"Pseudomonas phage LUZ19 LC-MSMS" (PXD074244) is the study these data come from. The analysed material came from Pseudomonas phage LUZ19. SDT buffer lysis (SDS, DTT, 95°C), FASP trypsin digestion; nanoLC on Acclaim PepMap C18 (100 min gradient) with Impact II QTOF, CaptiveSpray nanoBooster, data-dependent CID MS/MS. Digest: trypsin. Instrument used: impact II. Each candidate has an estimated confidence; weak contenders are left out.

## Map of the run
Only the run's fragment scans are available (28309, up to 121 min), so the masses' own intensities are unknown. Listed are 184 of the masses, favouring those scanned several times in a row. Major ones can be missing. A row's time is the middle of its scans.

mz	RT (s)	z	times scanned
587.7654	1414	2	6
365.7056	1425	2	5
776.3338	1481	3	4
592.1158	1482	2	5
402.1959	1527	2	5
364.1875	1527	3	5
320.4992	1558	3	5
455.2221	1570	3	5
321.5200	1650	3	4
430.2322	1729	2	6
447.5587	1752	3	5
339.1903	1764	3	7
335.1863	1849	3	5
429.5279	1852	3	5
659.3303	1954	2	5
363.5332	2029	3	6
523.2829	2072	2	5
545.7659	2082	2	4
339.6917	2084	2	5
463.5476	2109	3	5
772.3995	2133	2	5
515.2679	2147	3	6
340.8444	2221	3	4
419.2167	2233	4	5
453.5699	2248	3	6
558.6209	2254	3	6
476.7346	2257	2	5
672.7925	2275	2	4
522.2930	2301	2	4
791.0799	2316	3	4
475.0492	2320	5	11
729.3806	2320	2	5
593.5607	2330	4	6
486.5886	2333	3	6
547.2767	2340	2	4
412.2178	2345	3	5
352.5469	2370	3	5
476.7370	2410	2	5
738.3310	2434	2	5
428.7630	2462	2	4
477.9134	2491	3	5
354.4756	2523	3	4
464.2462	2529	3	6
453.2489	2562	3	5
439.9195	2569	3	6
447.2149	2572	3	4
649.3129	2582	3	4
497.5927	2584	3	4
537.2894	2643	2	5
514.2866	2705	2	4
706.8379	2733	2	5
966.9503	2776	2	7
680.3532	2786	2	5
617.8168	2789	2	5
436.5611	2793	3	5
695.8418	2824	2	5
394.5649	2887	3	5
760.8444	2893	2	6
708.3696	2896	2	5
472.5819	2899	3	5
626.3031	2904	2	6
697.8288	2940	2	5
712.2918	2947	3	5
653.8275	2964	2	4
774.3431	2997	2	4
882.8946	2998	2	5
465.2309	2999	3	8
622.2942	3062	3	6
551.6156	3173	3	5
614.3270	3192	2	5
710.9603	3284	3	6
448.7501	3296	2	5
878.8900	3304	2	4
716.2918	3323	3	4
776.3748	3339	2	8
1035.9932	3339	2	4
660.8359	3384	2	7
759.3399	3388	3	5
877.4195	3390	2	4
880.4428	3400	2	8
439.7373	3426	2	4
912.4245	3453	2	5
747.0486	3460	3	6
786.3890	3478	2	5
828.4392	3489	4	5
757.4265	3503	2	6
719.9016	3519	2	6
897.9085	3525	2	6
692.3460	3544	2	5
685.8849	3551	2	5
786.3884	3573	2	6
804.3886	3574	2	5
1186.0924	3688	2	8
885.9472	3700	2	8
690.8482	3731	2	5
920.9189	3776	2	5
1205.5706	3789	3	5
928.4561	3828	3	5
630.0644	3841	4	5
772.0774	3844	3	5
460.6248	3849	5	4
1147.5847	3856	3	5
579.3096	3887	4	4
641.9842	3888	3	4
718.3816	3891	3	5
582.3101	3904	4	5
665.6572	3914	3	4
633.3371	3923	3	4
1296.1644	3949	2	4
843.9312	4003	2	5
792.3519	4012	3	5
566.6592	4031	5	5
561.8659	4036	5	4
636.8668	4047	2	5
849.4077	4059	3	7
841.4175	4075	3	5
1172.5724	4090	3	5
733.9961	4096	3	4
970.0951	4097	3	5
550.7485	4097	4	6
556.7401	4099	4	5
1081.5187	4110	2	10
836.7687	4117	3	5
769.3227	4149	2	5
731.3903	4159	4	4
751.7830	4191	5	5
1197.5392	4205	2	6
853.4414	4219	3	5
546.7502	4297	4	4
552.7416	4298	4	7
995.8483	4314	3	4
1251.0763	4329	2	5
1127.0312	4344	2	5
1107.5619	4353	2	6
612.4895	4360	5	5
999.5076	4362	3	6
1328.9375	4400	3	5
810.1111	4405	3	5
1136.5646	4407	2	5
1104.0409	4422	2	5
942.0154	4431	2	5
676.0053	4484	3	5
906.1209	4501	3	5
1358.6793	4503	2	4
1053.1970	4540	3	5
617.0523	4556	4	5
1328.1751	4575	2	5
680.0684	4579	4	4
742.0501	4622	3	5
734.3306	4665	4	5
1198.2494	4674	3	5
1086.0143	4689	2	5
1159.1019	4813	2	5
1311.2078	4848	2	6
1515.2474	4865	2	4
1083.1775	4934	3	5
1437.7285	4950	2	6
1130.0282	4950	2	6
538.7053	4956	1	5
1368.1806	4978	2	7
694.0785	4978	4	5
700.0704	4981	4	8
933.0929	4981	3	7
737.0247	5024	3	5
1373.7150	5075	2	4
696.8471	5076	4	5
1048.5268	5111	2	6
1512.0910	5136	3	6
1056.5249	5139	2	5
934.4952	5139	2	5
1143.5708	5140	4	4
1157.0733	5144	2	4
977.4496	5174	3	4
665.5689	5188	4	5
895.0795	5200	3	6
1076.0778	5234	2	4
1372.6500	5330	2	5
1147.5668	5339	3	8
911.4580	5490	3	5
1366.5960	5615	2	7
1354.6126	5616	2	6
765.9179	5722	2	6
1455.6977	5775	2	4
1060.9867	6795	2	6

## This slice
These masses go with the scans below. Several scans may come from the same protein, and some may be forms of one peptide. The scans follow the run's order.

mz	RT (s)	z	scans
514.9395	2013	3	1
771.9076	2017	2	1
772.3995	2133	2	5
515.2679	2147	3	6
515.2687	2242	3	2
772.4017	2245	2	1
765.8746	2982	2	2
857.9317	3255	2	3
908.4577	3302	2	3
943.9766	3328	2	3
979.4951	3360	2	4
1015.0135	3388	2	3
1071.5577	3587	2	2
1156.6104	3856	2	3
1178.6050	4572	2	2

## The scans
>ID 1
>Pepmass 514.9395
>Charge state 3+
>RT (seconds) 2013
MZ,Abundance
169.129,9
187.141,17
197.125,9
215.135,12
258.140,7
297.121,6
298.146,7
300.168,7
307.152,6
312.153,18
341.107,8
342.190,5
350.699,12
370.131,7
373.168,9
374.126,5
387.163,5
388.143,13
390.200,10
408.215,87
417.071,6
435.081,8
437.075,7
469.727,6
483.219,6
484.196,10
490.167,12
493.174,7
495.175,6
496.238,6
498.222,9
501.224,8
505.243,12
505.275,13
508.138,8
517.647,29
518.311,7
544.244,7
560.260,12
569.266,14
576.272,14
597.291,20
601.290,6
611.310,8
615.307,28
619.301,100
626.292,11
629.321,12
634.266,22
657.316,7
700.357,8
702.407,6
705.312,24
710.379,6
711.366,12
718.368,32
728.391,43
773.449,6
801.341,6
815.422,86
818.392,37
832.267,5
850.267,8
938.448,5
Best hit: VKNGDTLPVDGGGSVK
Chance of being right: 90%
Protein: Phage particle protein (gp47, A9J7E3)
Annotated peaks: internal PVD = 312.153, internal NGDT = 388.143, y9++ = 408.215, internal PVDGGG = 483.219, b6-H2O+ = 597.291, y7-H2O+ = 601.290, b6+ = 615.307, y7+ = 619.301, y8-H2O+ = 700.357, b7-H2O+ = 710.379, b7-NH3+ = 711.366, y8+ = 718.368, b7+ = 728.391, y9+ = 815.422

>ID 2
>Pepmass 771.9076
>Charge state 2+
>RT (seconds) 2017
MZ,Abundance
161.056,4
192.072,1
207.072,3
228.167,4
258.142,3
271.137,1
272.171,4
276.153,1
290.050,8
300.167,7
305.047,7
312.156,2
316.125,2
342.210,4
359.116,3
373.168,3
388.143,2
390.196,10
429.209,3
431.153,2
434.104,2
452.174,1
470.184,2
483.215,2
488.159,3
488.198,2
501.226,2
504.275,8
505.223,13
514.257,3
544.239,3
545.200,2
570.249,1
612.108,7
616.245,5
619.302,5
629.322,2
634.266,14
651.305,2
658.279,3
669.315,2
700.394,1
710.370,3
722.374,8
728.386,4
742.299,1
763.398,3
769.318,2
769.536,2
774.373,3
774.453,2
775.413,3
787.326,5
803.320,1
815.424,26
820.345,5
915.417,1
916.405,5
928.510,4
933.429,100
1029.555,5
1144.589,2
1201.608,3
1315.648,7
Same neutral mass as scan 1, at another charge and at about the same time. Shared peaks include that scan's b7+, y7+ and y9+.
Best hit: VKNGDTLPVDGGGSVK
Chance of being right: 99%
Protein: Phage particle protein (gp47, A9J7E3)
Annotated peaks: b2+ = 228.167, internal KNG = 300.167, internal PVD = 312.156, b3+ = 342.210, internal NGDT = 388.143, internal PVDGGG = 483.215, y6+ = 504.275, b5+ = 514.257, y7+ = 619.302, a7+ = 700.394, b7-H2O+ = 710.370, y15++ = 722.374, b7+ = 728.386, p-NH3++ = 763.398, y9+ = 815.424, y10+ = 928.510, y11+ = 1029.555, y12+ = 1144.589, y13+ = 1201.608, y14+ = 1315.648

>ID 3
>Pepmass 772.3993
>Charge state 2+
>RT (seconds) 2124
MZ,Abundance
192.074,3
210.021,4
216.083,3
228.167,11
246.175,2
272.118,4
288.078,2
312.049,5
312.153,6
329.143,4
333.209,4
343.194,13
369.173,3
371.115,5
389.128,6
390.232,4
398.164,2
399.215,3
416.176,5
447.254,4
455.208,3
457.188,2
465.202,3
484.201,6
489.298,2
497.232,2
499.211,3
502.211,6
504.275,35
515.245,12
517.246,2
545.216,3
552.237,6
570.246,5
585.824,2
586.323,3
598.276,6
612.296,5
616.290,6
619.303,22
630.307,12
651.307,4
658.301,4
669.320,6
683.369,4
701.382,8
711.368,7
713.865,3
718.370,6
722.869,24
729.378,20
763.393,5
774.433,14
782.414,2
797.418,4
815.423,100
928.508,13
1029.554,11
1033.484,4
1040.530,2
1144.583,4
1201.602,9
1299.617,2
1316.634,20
Relative to scan 2, this peptide measures about 0.98 Da heavier. The peaks in common include scan 2's b2+, y6+, y7+, y9+, y10+, y11+, y12+ and y13+. Moved by the same mass, divided by the ion's charge: scan 2's b3+ to 343.194, b5+ to 515.245, b7+ to 729.378, y14+ to 1316.634, y15++ to 722.869.
Best hit: VKN[Deamidated]GDTLPVDGGGSVK
Chance of being right: 99%
Protein: Phage particle protein (gp47, A9J7E3)
Annotated peaks: b2+ = 228.167, internal PVD = 312.153, internal VDGG = 329.143, y3+ = 333.209, b3+ = 343.194, internal PVDG = 369.173, internal N[Deamidated]GDT = 389.128, y4+ = 390.232, y9-H2O++ = 399.215, internal KN[Deamidated]GD = 416.176, y5+ = 447.254, b5-H2O+ = 497.232, y6+ = 504.275, b5+ = 515.245, b6-H2O+ = 598.276, b6+ = 616.290, y7+ = 619.303, a7+ = 701.382, b7-H2O+ = 711.368, y15-H2O++ = 713.865, y8+ = 718.370, y15++ = 722.869, b7+ = 729.378, p-H2O++ = 763.393, y9-H2O+ = 797.418, y9+ = 815.423, y10+ = 928.508, y11+ = 1029.554, b10+ = 1040.530, y12+ = 1144.583, y13+ = 1201.602, y14-NH3+ = 1299.617, y14+ = 1316.634

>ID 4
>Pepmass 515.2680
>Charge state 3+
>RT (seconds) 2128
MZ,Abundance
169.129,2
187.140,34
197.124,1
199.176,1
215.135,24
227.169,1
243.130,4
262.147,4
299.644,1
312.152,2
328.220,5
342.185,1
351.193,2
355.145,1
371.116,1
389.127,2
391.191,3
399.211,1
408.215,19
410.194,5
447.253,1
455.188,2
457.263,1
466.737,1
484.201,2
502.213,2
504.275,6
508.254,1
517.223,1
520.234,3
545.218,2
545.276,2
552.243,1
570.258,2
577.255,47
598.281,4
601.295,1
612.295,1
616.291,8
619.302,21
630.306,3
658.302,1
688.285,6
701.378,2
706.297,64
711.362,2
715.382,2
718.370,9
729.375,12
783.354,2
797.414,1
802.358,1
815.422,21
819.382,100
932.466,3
Same neutral mass as scan 3, at another charge and at about the same time. Shared peaks include scan 3's b6+, b7+, y5+, y6+, y7+, y8+ and y9+.
Best hit: VKN[Deamidated]GDTLPVDGGGSVK
Chance of being right: 70%
Protein: Phage particle protein (gp47, A9J7E3), if the peptide is right
Annotated peaks: b6-H2O++ = 299.644, internal PVD = 312.152, internal N[Deamidated]GDT = 389.127, y9-H2O++ = 399.211, y9++ = 408.215, y5+ = 447.253, y6+ = 504.275, b6-H2O+ = 598.281, b6+ = 616.291, y7+ = 619.302, a7+ = 701.378, b7-H2O+ = 711.362, y8+ = 718.370, b7+ = 729.375, y9-H2O+ = 797.414, y9+ = 815.422

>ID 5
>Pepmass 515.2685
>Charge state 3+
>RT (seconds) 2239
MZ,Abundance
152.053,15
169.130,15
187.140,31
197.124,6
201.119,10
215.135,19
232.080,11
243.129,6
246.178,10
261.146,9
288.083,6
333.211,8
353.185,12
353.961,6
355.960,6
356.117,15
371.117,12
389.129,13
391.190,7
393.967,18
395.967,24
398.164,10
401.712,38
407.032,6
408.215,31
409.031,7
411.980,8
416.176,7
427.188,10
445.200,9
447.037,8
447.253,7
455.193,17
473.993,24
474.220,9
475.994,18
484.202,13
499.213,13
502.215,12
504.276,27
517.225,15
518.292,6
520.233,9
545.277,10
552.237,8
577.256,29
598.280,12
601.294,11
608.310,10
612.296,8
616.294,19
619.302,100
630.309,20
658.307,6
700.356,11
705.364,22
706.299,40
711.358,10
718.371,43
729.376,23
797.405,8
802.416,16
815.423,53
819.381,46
Same neutral mass as scan 3, in a different charge state, but 2 min later. Recurring here: scan 3's b6+, b7+, y3+, y5+, y6+, y7+, y8+ and y9+.
Best hit: VKN[Deamidated]GDTLPVDGGGSVK
Chance of being right: 70%
Protein: Phage particle protein (gp47, A9J7E3), if the peptide is right
Annotated peaks: y2+ = 246.178, internal N[Deamidated]GD = 288.083, y3+ = 333.211, internal N[Deamidated]GDT = 389.129, y9++ = 408.215, internal KN[Deamidated]GD = 416.176, y5+ = 447.253, y6+ = 504.276, b6-H2O+ = 598.280, y7-H2O+ = 601.294, b6+ = 616.294, y7+ = 619.302, y8-H2O+ = 700.356, b7-H2O+ = 711.358, y8+ = 718.371, b7+ = 729.376, y9+ = 815.423

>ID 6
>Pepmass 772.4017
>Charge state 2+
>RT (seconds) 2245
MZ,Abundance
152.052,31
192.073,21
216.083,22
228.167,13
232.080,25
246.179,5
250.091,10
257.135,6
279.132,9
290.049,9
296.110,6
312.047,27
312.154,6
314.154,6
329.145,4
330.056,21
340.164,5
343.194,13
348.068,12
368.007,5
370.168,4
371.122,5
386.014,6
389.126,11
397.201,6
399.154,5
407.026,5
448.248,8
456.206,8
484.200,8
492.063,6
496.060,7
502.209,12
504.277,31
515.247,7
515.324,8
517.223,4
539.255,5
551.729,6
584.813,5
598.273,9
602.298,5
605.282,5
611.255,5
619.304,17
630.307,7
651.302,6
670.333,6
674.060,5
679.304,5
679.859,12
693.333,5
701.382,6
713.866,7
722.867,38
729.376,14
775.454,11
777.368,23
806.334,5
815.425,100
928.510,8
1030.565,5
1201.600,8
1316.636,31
Same precursor as scan 3, but 2 min later. Shared peaks include scan 3's b7+, y6+, y7+, y9+, y10+, y13+, y14+ and y15++.
Best hit: VKN[Deamidated]GDTLPVDGGGSVK
Chance of being right: 99%
Protein: Phage particle protein (gp47, A9J7E3)
Annotated peaks: b2+ = 228.167, y2+ = 246.179, internal PVD = 312.154, internal VDGG = 329.145, b3+ = 343.194, y6+ = 504.277, b5+ = 515.247, b6-H2O+ = 598.273, y7+ = 619.304, a7+ = 701.382, y15-H2O++ = 713.866, y15++ = 722.867, b7+ = 729.376, y9+ = 815.425, y10+ = 928.510, y13+ = 1201.600, y14+ = 1316.636

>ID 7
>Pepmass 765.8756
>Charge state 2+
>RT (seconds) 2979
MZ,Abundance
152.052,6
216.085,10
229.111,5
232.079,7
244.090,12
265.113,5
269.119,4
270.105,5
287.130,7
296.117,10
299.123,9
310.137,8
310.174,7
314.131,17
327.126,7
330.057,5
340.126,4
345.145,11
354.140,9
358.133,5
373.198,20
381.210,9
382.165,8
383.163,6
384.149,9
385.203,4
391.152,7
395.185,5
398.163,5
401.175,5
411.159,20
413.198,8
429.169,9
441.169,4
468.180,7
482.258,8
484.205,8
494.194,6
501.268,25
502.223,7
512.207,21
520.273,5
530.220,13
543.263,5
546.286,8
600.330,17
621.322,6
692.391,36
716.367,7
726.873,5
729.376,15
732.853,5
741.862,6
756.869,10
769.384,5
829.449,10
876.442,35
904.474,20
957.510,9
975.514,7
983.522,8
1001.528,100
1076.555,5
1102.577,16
Best hit: GGEGGATPPDPLTAYK
Chance of being right: 99%
Protein: Phage particle protein (gp47, A9J7E3)
Annotated peaks: b3+ = 244.090, internal GGAT = 287.130, internal PPD = 310.137, y2+ = 310.174, b5-H2O+ = 340.126, b5+ = 358.133, y3+ = 381.210, a6+ = 401.175, b6-H2O+ = 411.159, b6+ = 429.169, y4+ = 482.258, y9++ = 501.268, a7+ = 502.223, b7-H2O+ = 512.207, internal PPDPL = 520.273, b7+ = 530.220, internal PLTAY = 546.286, internal PPDPLT = 621.322, y6+ = 692.391, p-H2O++ = 756.869, y8+ = 904.474, y9-H2O+ = 983.522, y9+ = 1001.528, y10+ = 1102.577

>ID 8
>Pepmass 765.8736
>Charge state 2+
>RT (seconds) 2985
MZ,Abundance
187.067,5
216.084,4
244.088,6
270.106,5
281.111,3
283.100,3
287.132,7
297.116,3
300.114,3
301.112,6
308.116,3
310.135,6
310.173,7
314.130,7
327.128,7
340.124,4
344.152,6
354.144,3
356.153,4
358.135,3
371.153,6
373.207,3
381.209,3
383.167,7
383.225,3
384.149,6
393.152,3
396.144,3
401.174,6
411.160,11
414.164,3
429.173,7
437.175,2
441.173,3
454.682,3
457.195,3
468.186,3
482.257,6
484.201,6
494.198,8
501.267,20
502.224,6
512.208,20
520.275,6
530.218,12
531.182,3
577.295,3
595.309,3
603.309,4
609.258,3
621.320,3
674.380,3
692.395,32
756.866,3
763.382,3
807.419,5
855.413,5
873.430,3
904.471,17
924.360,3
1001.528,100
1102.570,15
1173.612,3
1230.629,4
The same precursor as scan 7 and at about the same time. Shared peaks include that scan's y2+, y3+, y4+, y6+, y8+, y9+, y9++ and y10+.
Best hit: GGEGGATPPDPLTAYK
Chance of being right: 99%
Protein: Phage particle protein (gp47, A9J7E3)
Annotated peaks: b3+ = 244.088, b4-H2O+ = 283.100, internal GGAT = 287.132, b4+ = 301.112, internal PPD = 310.135, y2+ = 310.173, b5-H2O+ = 340.124, b5+ = 358.135, y3+ = 381.209, internal PLTA = 383.225, a6+ = 401.174, b6-H2O+ = 411.160, b6+ = 429.173, y4+ = 482.257, y9++ = 501.267, a7+ = 502.224, b7-H2O+ = 512.208, internal PPDPL = 520.275, b7+ = 530.218, internal PDPLTA = 595.309, b8-H2O+ = 609.258, internal PPDPLT = 621.320, y6-H2O+ = 674.380, y6+ = 692.395, p-H2O++ = 756.866, y7+ = 807.419, y8+ = 904.471, y9+ = 1001.528, y10+ = 1102.570, y11+ = 1173.612, y12+ = 1230.629

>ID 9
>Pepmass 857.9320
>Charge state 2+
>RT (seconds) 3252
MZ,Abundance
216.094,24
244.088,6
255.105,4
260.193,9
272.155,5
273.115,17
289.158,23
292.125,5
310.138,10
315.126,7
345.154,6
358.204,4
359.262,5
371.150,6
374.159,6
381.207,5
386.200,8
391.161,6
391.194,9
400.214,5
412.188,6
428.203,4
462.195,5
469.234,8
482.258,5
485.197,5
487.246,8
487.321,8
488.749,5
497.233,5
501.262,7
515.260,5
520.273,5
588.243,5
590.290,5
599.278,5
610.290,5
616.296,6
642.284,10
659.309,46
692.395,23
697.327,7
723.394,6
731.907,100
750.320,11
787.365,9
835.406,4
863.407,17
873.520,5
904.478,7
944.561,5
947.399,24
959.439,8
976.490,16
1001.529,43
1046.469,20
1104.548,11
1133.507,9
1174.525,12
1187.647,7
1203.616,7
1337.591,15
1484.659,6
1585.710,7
Compared with scan 7, this peptide measures about 184.11 Da heavier. Recurring here: scan 7's y3+, y4+, y6+, y8+, y9+ and y9++.
Best hit: ALGGEGGATPPDPLTAYK
Chance of being right: 80%
Protein: Phage particle protein (gp47, A9J7E3), if the peptide is right
Annotated peaks: y3+ = 381.207, y4+ = 482.258, y9++ = 501.262, y6+ = 692.395, y8+ = 904.478, y9+ = 1001.529

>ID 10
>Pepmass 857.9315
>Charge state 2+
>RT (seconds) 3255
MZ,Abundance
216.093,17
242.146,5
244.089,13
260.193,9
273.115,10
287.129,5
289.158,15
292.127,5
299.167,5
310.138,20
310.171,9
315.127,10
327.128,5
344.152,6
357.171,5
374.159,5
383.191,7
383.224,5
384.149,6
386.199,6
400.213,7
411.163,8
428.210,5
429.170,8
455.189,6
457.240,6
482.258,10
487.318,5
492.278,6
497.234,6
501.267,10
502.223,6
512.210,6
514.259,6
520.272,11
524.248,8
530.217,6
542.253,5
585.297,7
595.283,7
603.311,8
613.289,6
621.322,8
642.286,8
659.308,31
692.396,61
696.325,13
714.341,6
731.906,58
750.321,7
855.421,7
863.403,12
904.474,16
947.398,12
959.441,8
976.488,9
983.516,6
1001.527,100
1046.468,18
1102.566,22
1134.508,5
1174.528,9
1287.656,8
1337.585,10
Against scan 7, the neutral mass is about 184.11 Da heavier. The peaks in common include that scan's y2+, y4+, y6+, y8+, y9+, y9++ and y10+. Shifted by that mass: that scan's b3+ to 428.210 (b5+ here), b5+ to 542.253 (b7+ here), b6+ to 613.289 (b8+ here), b7+ to 714.341 (b9+ here).
Best hit: ALGGEGGATPPDPLTAYK
Chance of being right: 99%
Protein: Phage particle protein (gp47, A9J7E3)
Annotated peaks: b3+ = 242.146, b4+ = 299.167, internal PPD = 310.138, y2+ = 310.171, internal EGGA = 315.127, internal PLTA = 383.224, a5+ = 400.213, b5+ = 428.210, y4+ = 482.258, y9++ = 501.267, a7+ = 514.259, internal PPDPL = 520.272, b7-H2O+ = 524.248, b7+ = 542.253, a8+ = 585.297, b8-H2O+ = 595.283, b8+ = 613.289, internal PPDPLT = 621.322, y6+ = 692.396, b9-H2O+ = 696.325, b9+ = 714.341, y8+ = 904.474, y9-H2O+ = 983.516, y9+ = 1001.527, y10+ = 1102.566, y13+ = 1287.656

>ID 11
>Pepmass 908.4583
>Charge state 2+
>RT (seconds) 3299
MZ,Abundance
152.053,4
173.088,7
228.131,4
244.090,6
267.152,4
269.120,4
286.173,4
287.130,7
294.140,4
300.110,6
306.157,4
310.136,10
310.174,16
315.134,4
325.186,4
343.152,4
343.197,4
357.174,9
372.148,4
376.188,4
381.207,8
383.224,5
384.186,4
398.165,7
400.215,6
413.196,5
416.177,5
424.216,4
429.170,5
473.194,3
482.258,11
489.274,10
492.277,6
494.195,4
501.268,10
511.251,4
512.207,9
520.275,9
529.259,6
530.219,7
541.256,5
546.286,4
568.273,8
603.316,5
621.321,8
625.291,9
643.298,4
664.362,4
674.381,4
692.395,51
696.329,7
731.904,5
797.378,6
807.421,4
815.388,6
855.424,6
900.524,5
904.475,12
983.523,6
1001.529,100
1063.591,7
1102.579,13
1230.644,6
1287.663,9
Against scan 10, this peptide measures about 101.05 Da heavier. Shared peaks include scan 10's y2+, y4+, y6+, y8+, y9+, y9++, y10+ and y13+. Shifted by that mass: scan 10's b3+ to 343.197 (b4+ here), b4+ to 400.215 (b5+ here), b5+ to 529.259 (b6+ here), b7+ to 643.298 (b8+ here), b9+ to 815.388 (b10+ here).
Best hit: TALGGEGGATPPDPLTAYK
Chance of being right: 99%
Protein: Phage particle protein (gp47, A9J7E3)
Annotated peaks: internal GGE = 244.090, b3+ = 286.173, internal PPD = 310.136, y2+ = 310.174, b4-H2O+ = 325.186, b4+ = 343.197, internal LGGE = 357.174, y3+ = 381.207, internal PLTA = 383.224, b5+ = 400.215, y4+ = 482.258, y9++ = 501.268, b6-H2O+ = 511.251, internal PPDPL = 520.275, b6+ = 529.259, internal PLTAY = 546.286, b7-H2O+ = 568.273, internal PPDPLT = 621.321, b8-H2O+ = 625.291, b8+ = 643.298, y6-H2O+ = 674.381, y6+ = 692.395, b9-H2O+ = 696.329, b10-H2O+ = 797.378, y7+ = 807.421, b10+ = 815.388, y8+ = 904.475, y9-H2O+ = 983.523, y9+ = 1001.529, y10+ = 1102.579, y12+ = 1230.644, y13+ = 1287.663

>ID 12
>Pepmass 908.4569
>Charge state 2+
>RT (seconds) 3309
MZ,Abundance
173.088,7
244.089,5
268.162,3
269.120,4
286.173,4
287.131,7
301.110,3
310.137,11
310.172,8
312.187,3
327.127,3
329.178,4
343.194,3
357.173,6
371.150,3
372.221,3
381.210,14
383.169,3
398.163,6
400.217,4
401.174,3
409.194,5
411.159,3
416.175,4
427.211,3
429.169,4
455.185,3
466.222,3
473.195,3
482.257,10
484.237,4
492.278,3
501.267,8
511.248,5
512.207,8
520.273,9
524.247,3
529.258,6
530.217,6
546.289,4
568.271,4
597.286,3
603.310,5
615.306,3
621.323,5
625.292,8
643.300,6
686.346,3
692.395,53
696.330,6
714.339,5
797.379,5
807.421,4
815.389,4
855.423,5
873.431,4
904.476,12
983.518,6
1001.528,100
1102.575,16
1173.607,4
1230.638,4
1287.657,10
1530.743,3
Same precursor as scan 11 and at about the same time. The peaks in common include scan 11's y6+, y7+, y8+, y9+, y9++, y10+, y12+ and y13+.
Best hit: TALGGEGGATPPDPLTAYK
Chance of being right: 99%
Protein: Phage particle protein (gp47, A9J7E3)
Annotated peaks: b3-H2O+ = 268.162, b3+ = 286.173, internal GGAT = 287.131, internal PPD = 310.137, y2+ = 310.172, b4+ = 343.194, internal LGGE = 357.173, a5+ = 372.221, y3+ = 381.210, b5+ = 400.217, y4+ = 482.257, y9++ = 501.267, b6-H2O+ = 511.248, internal PPDPL = 520.273, b6+ = 529.258, internal PLTAY = 546.289, b7-H2O+ = 568.271, a8+ = 615.306, internal PPDPLT = 621.323, b8-H2O+ = 625.292, b8+ = 643.300, a9+ = 686.346, y6+ = 692.395, b9-H2O+ = 696.330, b9+ = 714.339, b10-H2O+ = 797.379, y7+ = 807.421, b10+ = 815.389, y8+ = 904.476, y9-H2O+ = 983.518, y9+ = 1001.528, y10+ = 1102.575, y11+ = 1173.607, y12+ = 1230.638, y13+ = 1287.657, y16+ = 1530.743

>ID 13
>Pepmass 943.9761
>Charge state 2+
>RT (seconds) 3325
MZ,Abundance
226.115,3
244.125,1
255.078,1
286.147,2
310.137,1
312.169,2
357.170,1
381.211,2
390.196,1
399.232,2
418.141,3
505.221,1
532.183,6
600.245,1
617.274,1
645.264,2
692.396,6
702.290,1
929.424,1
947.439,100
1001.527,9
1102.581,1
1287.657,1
Relative to scan 11, the neutral mass is about 71.04 Da heavier. Shared peaks include that scan's y3+, y6+, y9+, y10+ and y13+.
Best hit: ATALGGEGGATPPDPLTAYK
Chance of being right: 90%
Protein: Phage particle protein (gp47, A9J7E3)
Annotated peaks: b3-H2O+ = 226.115, b3+ = 244.125, y3+ = 381.211, y6+ = 692.396, y9+ = 1001.527, y10+ = 1102.581, y13+ = 1287.657

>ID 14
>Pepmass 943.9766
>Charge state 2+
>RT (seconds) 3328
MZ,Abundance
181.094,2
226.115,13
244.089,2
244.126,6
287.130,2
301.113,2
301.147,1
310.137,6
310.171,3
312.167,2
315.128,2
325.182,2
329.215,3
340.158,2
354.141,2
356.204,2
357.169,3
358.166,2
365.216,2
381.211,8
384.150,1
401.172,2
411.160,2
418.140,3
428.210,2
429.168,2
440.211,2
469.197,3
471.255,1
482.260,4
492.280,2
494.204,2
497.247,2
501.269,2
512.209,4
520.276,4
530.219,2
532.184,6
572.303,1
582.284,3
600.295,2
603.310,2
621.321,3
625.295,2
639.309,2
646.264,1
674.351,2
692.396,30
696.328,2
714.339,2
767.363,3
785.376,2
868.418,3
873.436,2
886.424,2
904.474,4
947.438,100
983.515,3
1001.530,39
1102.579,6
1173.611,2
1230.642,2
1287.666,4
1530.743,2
Same precursor as scan 13 and at about the same time. Recurring here: that scan's b3+, y3+, y6+, y9+, y10+ and y13+.
Best hit: ATALGGEGGATPPDPLTAYK
Chance of being right: 99%
Protein: Phage particle protein (gp47, A9J7E3)
Annotated peaks: b3-H2O+ = 226.115, b3+ = 244.126, internal GGEG = 301.113, internal PPD = 310.137, y2+ = 310.171, internal EGGA = 315.128, y3+ = 381.211, b6+ = 471.255, y4+ = 482.260, internal PPDPL = 520.276, a7+ = 572.303, b7-H2O+ = 582.284, b7+ = 600.295, internal PPDPLT = 621.321, b8-H2O+ = 639.309, y6+ = 692.396, b9-H2O+ = 696.328, b9+ = 714.339, b10-H2O+ = 767.363, b10+ = 785.376, b11-H2O+ = 868.418, b11+ = 886.424, y8+ = 904.474, y9-H2O+ = 983.515, y9+ = 1001.530, y10+ = 1102.579, y11+ = 1173.611, y12+ = 1230.642, y13+ = 1287.666, y16+ = 1530.743

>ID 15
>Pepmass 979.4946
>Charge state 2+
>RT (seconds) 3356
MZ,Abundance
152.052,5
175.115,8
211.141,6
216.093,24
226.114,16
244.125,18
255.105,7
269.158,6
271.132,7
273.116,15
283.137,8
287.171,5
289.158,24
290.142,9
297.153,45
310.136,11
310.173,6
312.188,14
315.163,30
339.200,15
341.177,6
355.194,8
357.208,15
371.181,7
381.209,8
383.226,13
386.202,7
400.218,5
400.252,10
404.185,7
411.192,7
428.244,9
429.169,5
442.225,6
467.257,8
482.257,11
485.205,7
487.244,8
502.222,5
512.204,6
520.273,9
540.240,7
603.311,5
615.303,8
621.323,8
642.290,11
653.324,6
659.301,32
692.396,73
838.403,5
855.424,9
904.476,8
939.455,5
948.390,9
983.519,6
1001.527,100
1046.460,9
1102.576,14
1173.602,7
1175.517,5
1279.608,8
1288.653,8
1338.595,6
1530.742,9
Against scan 14, this peptide measures about 71.04 Da heavier. The peaks in common include scan 14's y3+, y4+, y6+, y8+, y9+, y10+, y11+ and y16+. Shifted by that mass: that scan's b3+ to 315.163 (b4+ here).
Best hit: AATALGGEGGATPPDPLTAYK
Chance of being right: 99%
Protein: Phage particle protein (gp47, A9J7E3)
Annotated peaks: internal PL = 211.141, b3-H2O+ = 226.114, b3+ = 244.125, a4+ = 287.171, b4-H2O+ = 297.153, internal PPD = 310.136, y2+ = 310.173, internal PLT = 312.188, b4+ = 315.163, internal ATAL = 357.208, y3+ = 381.209, internal PLTA = 383.226, a5+ = 400.252, b5+ = 428.244, b6-H2O+ = 467.257, y4+ = 482.257, internal PPDPL = 520.273, b8-H2O+ = 653.324, y6+ = 692.396, b11-H2O+ = 838.403, y8+ = 904.476, b12-H2O+ = 939.455, y9-H2O+ = 983.519, y9+ = 1001.527, y10+ = 1102.576, y11+ = 1173.602, y16+ = 1530.742

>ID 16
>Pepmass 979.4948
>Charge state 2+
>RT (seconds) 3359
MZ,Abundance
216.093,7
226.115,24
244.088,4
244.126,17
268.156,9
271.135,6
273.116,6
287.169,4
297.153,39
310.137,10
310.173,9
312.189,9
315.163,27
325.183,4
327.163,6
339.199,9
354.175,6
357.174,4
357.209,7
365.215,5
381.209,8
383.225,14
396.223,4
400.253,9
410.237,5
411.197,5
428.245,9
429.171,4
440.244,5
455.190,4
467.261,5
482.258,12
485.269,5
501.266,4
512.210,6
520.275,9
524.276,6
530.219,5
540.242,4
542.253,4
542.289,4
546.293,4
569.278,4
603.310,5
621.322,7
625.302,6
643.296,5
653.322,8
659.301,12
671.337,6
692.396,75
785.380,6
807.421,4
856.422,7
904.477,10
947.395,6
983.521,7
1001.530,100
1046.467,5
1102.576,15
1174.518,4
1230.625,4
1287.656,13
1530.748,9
Same precursor as scan 15 and at about the same time. Shared peaks include that scan's y2+, y3+, y4+, y6+, y8+, y9+, y10+ and y16+.
Best hit: AATALGGEGGATPPDPLTAYK
Chance of being right: 99%
Protein: Phage particle protein (gp47, A9J7E3)
Annotated peaks: b3-H2O+ = 226.115, b3+ = 244.126, a4+ = 287.169, b4-H2O+ = 297.153, internal PPD = 310.137, y2+ = 310.173, internal PLT = 312.189, b4+ = 315.163, internal GATP = 327.163, internal LGGE = 357.174, internal ATAL = 357.209, y3+ = 381.209, internal PLTA = 383.225, a5+ = 400.253, b5-H2O+ = 410.237, b5+ = 428.245, b6-H2O+ = 467.261, y4+ = 482.258, b6+ = 485.269, internal PPDPL = 520.275, b7-H2O+ = 524.276, b7+ = 542.289, internal PLTAY = 546.293, internal PPDPLT = 621.322, b8-H2O+ = 653.322, b8+ = 671.337, y6+ = 692.396, b10+ = 785.380, y7+ = 807.421, b11+ = 856.422, y8+ = 904.477, y9-H2O+ = 983.521, y9+ = 1001.530, y10+ = 1102.576, y12+ = 1230.625, y13+ = 1287.656, y16+ = 1530.748

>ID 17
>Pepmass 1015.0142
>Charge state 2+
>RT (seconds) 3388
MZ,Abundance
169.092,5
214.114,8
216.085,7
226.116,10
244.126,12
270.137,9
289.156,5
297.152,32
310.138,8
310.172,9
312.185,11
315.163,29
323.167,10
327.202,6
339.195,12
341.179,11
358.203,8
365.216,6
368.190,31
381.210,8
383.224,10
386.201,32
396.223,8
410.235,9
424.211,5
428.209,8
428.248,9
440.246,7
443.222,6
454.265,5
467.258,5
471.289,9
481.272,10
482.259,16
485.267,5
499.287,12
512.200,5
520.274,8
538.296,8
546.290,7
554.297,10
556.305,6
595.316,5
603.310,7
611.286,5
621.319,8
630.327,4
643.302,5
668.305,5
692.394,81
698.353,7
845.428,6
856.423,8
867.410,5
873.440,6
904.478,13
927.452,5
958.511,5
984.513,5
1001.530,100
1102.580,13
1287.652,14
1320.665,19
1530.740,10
Compared with scan 16, this peptide measures about 71.04 Da heavier. The peaks in common include scan 16's y3+, y4+, y6+, y8+, y9+, y10+, y13+ and y16+. Moved by the same mass: scan 16's b3+ to 315.163 (b4+ here), b4+ to 386.201 (b5+ here), b5+ to 499.287 (b6+ here), b6+ to 556.305 (b7+ here), b10+ to 856.423 (b11+ here).
Best hit: AAATALGGEGGATPPDPLTAYK
Chance of being right: 99%
Protein: Phage particle protein (gp47, A9J7E3)
Annotated peaks: b4-H2O+ = 297.152, internal PPD = 310.138, y2+ = 310.172, b4+ = 315.163, b5-H2O+ = 368.190, y3+ = 381.210, internal PLTA = 383.224, b5+ = 386.201, a6+ = 471.289, b6-H2O+ = 481.272, y4+ = 482.259, b6+ = 499.287, internal PPDPL = 520.274, b7-H2O+ = 538.296, internal PLTAY = 546.290, b7+ = 556.305, b8-H2O+ = 595.316, internal PPDPLT = 621.319, y6+ = 692.394, b11+ = 856.423, y8+ = 904.478, b12+ = 927.452, y9-NH3+ = 984.513, y9+ = 1001.530, y10+ = 1102.580, y13+ = 1287.652, y16+ = 1530.740

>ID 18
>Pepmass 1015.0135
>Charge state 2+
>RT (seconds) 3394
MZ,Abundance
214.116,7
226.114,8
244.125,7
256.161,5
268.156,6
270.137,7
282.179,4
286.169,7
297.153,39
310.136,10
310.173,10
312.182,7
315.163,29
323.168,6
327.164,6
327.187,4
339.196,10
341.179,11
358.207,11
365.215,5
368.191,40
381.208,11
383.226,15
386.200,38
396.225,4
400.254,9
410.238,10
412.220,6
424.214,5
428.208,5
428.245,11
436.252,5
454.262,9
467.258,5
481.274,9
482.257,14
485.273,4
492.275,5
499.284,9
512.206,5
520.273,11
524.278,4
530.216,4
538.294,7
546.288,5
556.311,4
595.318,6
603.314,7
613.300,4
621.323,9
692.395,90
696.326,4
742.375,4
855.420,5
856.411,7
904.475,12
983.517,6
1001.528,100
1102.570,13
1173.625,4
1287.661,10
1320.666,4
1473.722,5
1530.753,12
The same precursor as scan 17 and at about the same time. The peaks in common include scan 17's y3+, y4+, y6+, y8+, y9+, y10+, y13+ and y16+.
Best hit: AAATALGGEGGATPPDPLTAYK
Chance of being right: 99%
Protein: Phage particle protein (gp47, A9J7E3)
Annotated peaks: b3+ = 214.116, b4-H2O+ = 297.153, internal PPD = 310.136, y2+ = 310.173, b4+ = 315.163, internal GATP = 327.164, a5+ = 358.207, b5-H2O+ = 368.191, y3+ = 381.208, internal PLTA = 383.226, b5+ = 386.200, b6-H2O+ = 481.274, y4+ = 482.257, b6+ = 499.284, internal PPDPL = 520.273, b7-H2O+ = 538.294, internal PLTAY = 546.288, b7+ = 556.311, b8-H2O+ = 595.318, internal PPDPLT = 621.323, y6+ = 692.395, b9+ = 742.375, b11+ = 856.411, y8+ = 904.475, y9-H2O+ = 983.517, y9+ = 1001.528, y10+ = 1102.570, y11+ = 1173.625, y13+ = 1287.661, y15+ = 1473.722, y16+ = 1530.753

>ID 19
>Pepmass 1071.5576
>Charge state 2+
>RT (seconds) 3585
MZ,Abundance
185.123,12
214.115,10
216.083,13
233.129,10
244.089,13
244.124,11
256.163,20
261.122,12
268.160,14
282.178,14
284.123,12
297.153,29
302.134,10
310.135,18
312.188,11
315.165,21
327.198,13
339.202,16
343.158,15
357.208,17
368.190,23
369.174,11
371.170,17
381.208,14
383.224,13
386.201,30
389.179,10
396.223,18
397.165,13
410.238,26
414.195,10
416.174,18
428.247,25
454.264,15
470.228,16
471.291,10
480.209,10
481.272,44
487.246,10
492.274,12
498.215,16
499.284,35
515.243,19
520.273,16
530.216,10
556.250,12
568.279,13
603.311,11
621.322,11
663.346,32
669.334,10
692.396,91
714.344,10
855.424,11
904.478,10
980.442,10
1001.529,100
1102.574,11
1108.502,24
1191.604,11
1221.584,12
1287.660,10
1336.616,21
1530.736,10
Compared with scan 17, the neutral mass is about 113.09 Da heavier. Shared peaks include that scan's y3+, y6+, y8+, y9+, y10+, y13+ and y16+. Shifted by that mass: that scan's b4+ to 428.247 (b5+ here), b5+ to 499.284 (b6+ here).
Best hit: IAAATALGGEGGATPPDPLTAYK
Chance of being right: 99%
Protein: Phage particle protein (gp47, A9J7E3)
Annotated peaks: b3+ = 256.163, internal PPD = 310.135, internal PLT = 312.188, internal AAAT = 315.165, b4+ = 327.198, y3+ = 381.208, internal PLTA = 383.224, b5-H2O+ = 410.238, b5+ = 428.247, a6+ = 471.291, b6-H2O+ = 481.272, b6+ = 499.284, internal PPDPL = 520.273, internal PPDPLT = 621.322, y6+ = 692.396, y8+ = 904.478, y9+ = 1001.529, y10+ = 1102.574, y13+ = 1287.660, y16+ = 1530.736

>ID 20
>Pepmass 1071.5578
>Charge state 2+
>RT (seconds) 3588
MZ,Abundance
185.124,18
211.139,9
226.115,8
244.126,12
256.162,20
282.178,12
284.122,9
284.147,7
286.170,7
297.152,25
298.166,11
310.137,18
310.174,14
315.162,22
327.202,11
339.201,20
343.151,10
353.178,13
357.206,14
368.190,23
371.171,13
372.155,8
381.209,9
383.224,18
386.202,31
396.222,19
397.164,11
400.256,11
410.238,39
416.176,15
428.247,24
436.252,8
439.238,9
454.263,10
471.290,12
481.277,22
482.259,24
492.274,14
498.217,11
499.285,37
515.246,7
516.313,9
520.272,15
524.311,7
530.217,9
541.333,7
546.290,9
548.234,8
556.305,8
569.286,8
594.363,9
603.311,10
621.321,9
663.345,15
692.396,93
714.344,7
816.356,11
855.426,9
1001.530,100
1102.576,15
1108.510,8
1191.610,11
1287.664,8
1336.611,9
Same precursor as scan 19 and at about the same time. Recurring here: that scan's b4+, b5+, b6+, y3+, y6+, y9+, y10+ and y13+.
Best hit: IAAATALGGEGGATPPDPLTAYK
Chance of being right: 99%
Protein: Phage particle protein (gp47, A9J7E3)
Annotated peaks: b3+ = 256.162, internal PPD = 310.137, y2+ = 310.174, b4+ = 327.202, y3+ = 381.209, a5+ = 400.256, b5-H2O+ = 410.238, b5+ = 428.247, a6+ = 471.290, b6-H2O+ = 481.277, y4+ = 482.259, b6+ = 499.285, internal PPDPL = 520.272, internal PLTAY = 546.290, b7-H2O+ = 594.363, internal PPDPLT = 621.321, y6+ = 692.396, y9+ = 1001.530, y10+ = 1102.576, y13+ = 1287.664

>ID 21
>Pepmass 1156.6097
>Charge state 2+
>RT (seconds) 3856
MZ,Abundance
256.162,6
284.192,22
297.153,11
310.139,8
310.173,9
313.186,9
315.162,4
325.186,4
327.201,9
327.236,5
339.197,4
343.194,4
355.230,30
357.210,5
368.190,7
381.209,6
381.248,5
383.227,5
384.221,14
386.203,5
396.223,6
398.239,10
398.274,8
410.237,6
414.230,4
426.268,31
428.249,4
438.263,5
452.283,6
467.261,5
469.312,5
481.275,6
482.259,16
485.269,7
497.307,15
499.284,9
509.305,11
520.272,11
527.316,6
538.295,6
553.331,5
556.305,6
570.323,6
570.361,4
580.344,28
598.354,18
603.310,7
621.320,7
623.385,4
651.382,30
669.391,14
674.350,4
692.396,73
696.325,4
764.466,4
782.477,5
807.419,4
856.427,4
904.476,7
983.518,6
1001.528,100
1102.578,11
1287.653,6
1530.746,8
Relative to scan 20, this peptide measures about 170.10 Da heavier. Recurring here: scan 20's y2+, y3+, y4+, y6+, y9+, y10+ and y13+. Shifted by that mass: scan 20's b3+ to 426.268 (b5+ here), b4+ to 497.307 (b6+ here), b5+ to 598.354 (b7+ here), b6+ to 669.391 (b8+ here).
Best hit: AVIAAATALGGEGGATPPDPLTAYK
Chance of being right: 99%
Protein: Phage particle protein (gp47, A9J7E3)
Annotated peaks: b3+ = 284.192, internal PPD = 310.139, y2+ = 310.173, internal IAAA = 327.201, a4+ = 327.236, internal TALG = 343.194, b4+ = 355.230, internal ATAL = 357.210, y3+ = 381.209, internal PLTA = 383.227, a5+ = 398.274, b5+ = 426.268, a6+ = 469.312, y4+ = 482.259, b6+ = 497.307, internal PPDPL = 520.272, a7+ = 570.361, b7-H2O+ = 580.344, b7+ = 598.354, internal PPDPLT = 621.320, b8-H2O+ = 651.382, b8+ = 669.391, y6+ = 692.396, b9-H2O+ = 764.466, b9+ = 782.477, y7+ = 807.419, y8+ = 904.476, y9-H2O+ = 983.518, y9+ = 1001.528, y10+ = 1102.578, y13+ = 1287.653, y16+ = 1530.746

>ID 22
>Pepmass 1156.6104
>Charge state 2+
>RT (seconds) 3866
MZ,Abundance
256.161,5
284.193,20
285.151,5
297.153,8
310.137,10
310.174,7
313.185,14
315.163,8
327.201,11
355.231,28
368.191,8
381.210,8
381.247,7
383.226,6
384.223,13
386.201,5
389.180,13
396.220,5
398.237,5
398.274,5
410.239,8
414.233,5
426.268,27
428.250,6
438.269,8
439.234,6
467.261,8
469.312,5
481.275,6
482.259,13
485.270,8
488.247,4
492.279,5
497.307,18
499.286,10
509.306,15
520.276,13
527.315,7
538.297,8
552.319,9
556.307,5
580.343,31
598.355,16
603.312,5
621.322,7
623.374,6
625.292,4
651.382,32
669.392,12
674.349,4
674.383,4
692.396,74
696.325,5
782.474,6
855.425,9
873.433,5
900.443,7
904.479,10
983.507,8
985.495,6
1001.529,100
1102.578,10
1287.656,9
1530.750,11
Same precursor as scan 21 and at about the same time. The peaks in common include that scan's y3+, y4+, y6+, y8+, y9+, y10+, y13+ and y16+.
Best hit: AVIAAATALGGEGGATPPDPLTAYK
Chance of being right: 99%
Protein: Phage particle protein (gp47, A9J7E3)
Annotated peaks: b3+ = 284.193, internal PPD = 310.137, y2+ = 310.174, internal IAAA = 327.201, b4+ = 355.231, y3+ = 381.210, internal PLTA = 383.226, a5+ = 398.274, b5+ = 426.268, a6+ = 469.312, y4+ = 482.259, b6+ = 497.307, internal PPDPL = 520.276, b7-H2O+ = 580.343, b7+ = 598.355, internal PPDPLT = 621.322, b8-H2O+ = 651.382, b8+ = 669.392, y6-H2O+ = 674.383, y6+ = 692.396, b9+ = 782.474, y8+ = 904.479, y9-H2O+ = 983.507, y9+ = 1001.529, y10+ = 1102.578, y13+ = 1287.656, y16+ = 1530.750

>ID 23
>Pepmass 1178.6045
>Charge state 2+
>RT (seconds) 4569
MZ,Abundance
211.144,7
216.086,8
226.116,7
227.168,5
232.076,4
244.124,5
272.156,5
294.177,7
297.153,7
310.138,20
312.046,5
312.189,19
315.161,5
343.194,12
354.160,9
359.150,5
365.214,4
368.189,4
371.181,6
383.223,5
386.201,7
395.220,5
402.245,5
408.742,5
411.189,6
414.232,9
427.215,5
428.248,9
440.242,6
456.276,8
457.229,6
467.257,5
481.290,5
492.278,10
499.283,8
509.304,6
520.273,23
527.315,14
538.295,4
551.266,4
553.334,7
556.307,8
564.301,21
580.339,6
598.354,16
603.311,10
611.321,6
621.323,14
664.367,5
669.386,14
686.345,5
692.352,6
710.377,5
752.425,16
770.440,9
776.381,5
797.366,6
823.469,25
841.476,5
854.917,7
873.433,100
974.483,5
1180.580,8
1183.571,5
Best hit: ATAVIAAATALGGEGGATPPDPLTAY
Chance of being right: 99%
Protein: Phage particle protein (gp47, A9J7E3)
Annotated peaks: internal PL = 211.144, b3-H2O+ = 226.116, b3+ = 244.124, internal PPD = 310.138, internal PLT = 312.189, b4+ = 343.194, y3+ = 354.160, internal TPPD = 411.189, internal DPLT = 427.215, b5+ = 456.276, y4+ = 467.257, b6-H2O+ = 509.304, internal PPDPL = 520.273, b6+ = 527.315, y5+ = 564.301, b7-H2O+ = 580.339, b7+ = 598.354, internal PPDPLT = 621.323, b8+ = 669.386, b9-H2O+ = 752.425, b9+ = 770.440, y7+ = 776.381, b10-H2O+ = 823.469, b10+ = 841.476, y8+ = 873.433, y9+ = 974.483

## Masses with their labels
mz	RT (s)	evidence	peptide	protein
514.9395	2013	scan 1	VKNGDTLPVDGGGSVK	gp47
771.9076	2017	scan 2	VKNGDTLPVDGGGSVK	gp47
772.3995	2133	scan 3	VKN[Deamidated]GDTLPVDGGGSVK	gp47
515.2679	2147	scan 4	VKN[Deamidated]GDTLPVDGGGSVK (uncertain)	gp47, if the peptide is right
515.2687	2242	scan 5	VKN[Deamidated]GDTLPVDGGGSVK (uncertain)	gp47, if the peptide is right
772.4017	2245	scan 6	VKN[Deamidated]GDTLPVDGGGSVK	gp47
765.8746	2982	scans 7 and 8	GGEGGATPPDPLTAYK	gp47
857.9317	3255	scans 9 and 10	ALGGEGGATPPDPLTAYK	gp47
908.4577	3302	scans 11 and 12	TALGGEGGATPPDPLTAYK	gp47
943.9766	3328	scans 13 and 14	ATALGGEGGATPPDPLTAYK	gp47
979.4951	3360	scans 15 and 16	AATALGGEGGATPPDPLTAYK	gp47
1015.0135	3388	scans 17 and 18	AAATALGGEGGATPPDPLTAYK	gp47
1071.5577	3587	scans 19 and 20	IAAATALGGEGGATPPDPLTAYK	gp47
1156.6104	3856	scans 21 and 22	AVIAAATALGGEGGATPPDPLTAYK	gp47
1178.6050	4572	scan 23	ATAVIAAATALGGEGGATPPDPLTAY	gp47

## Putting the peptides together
- Scans 1, 2, 3, 6, 7, 8, 10, 11, 12, 13, 14, 15, 16, 17, 18, 19, 20, 21, 22 and 23: 10 peptides of Phage particle protein (gp47, A9J7E3). These scans cover residues 44-86 of its 104 residues. Scans 4, 5 and 9 may belong here too.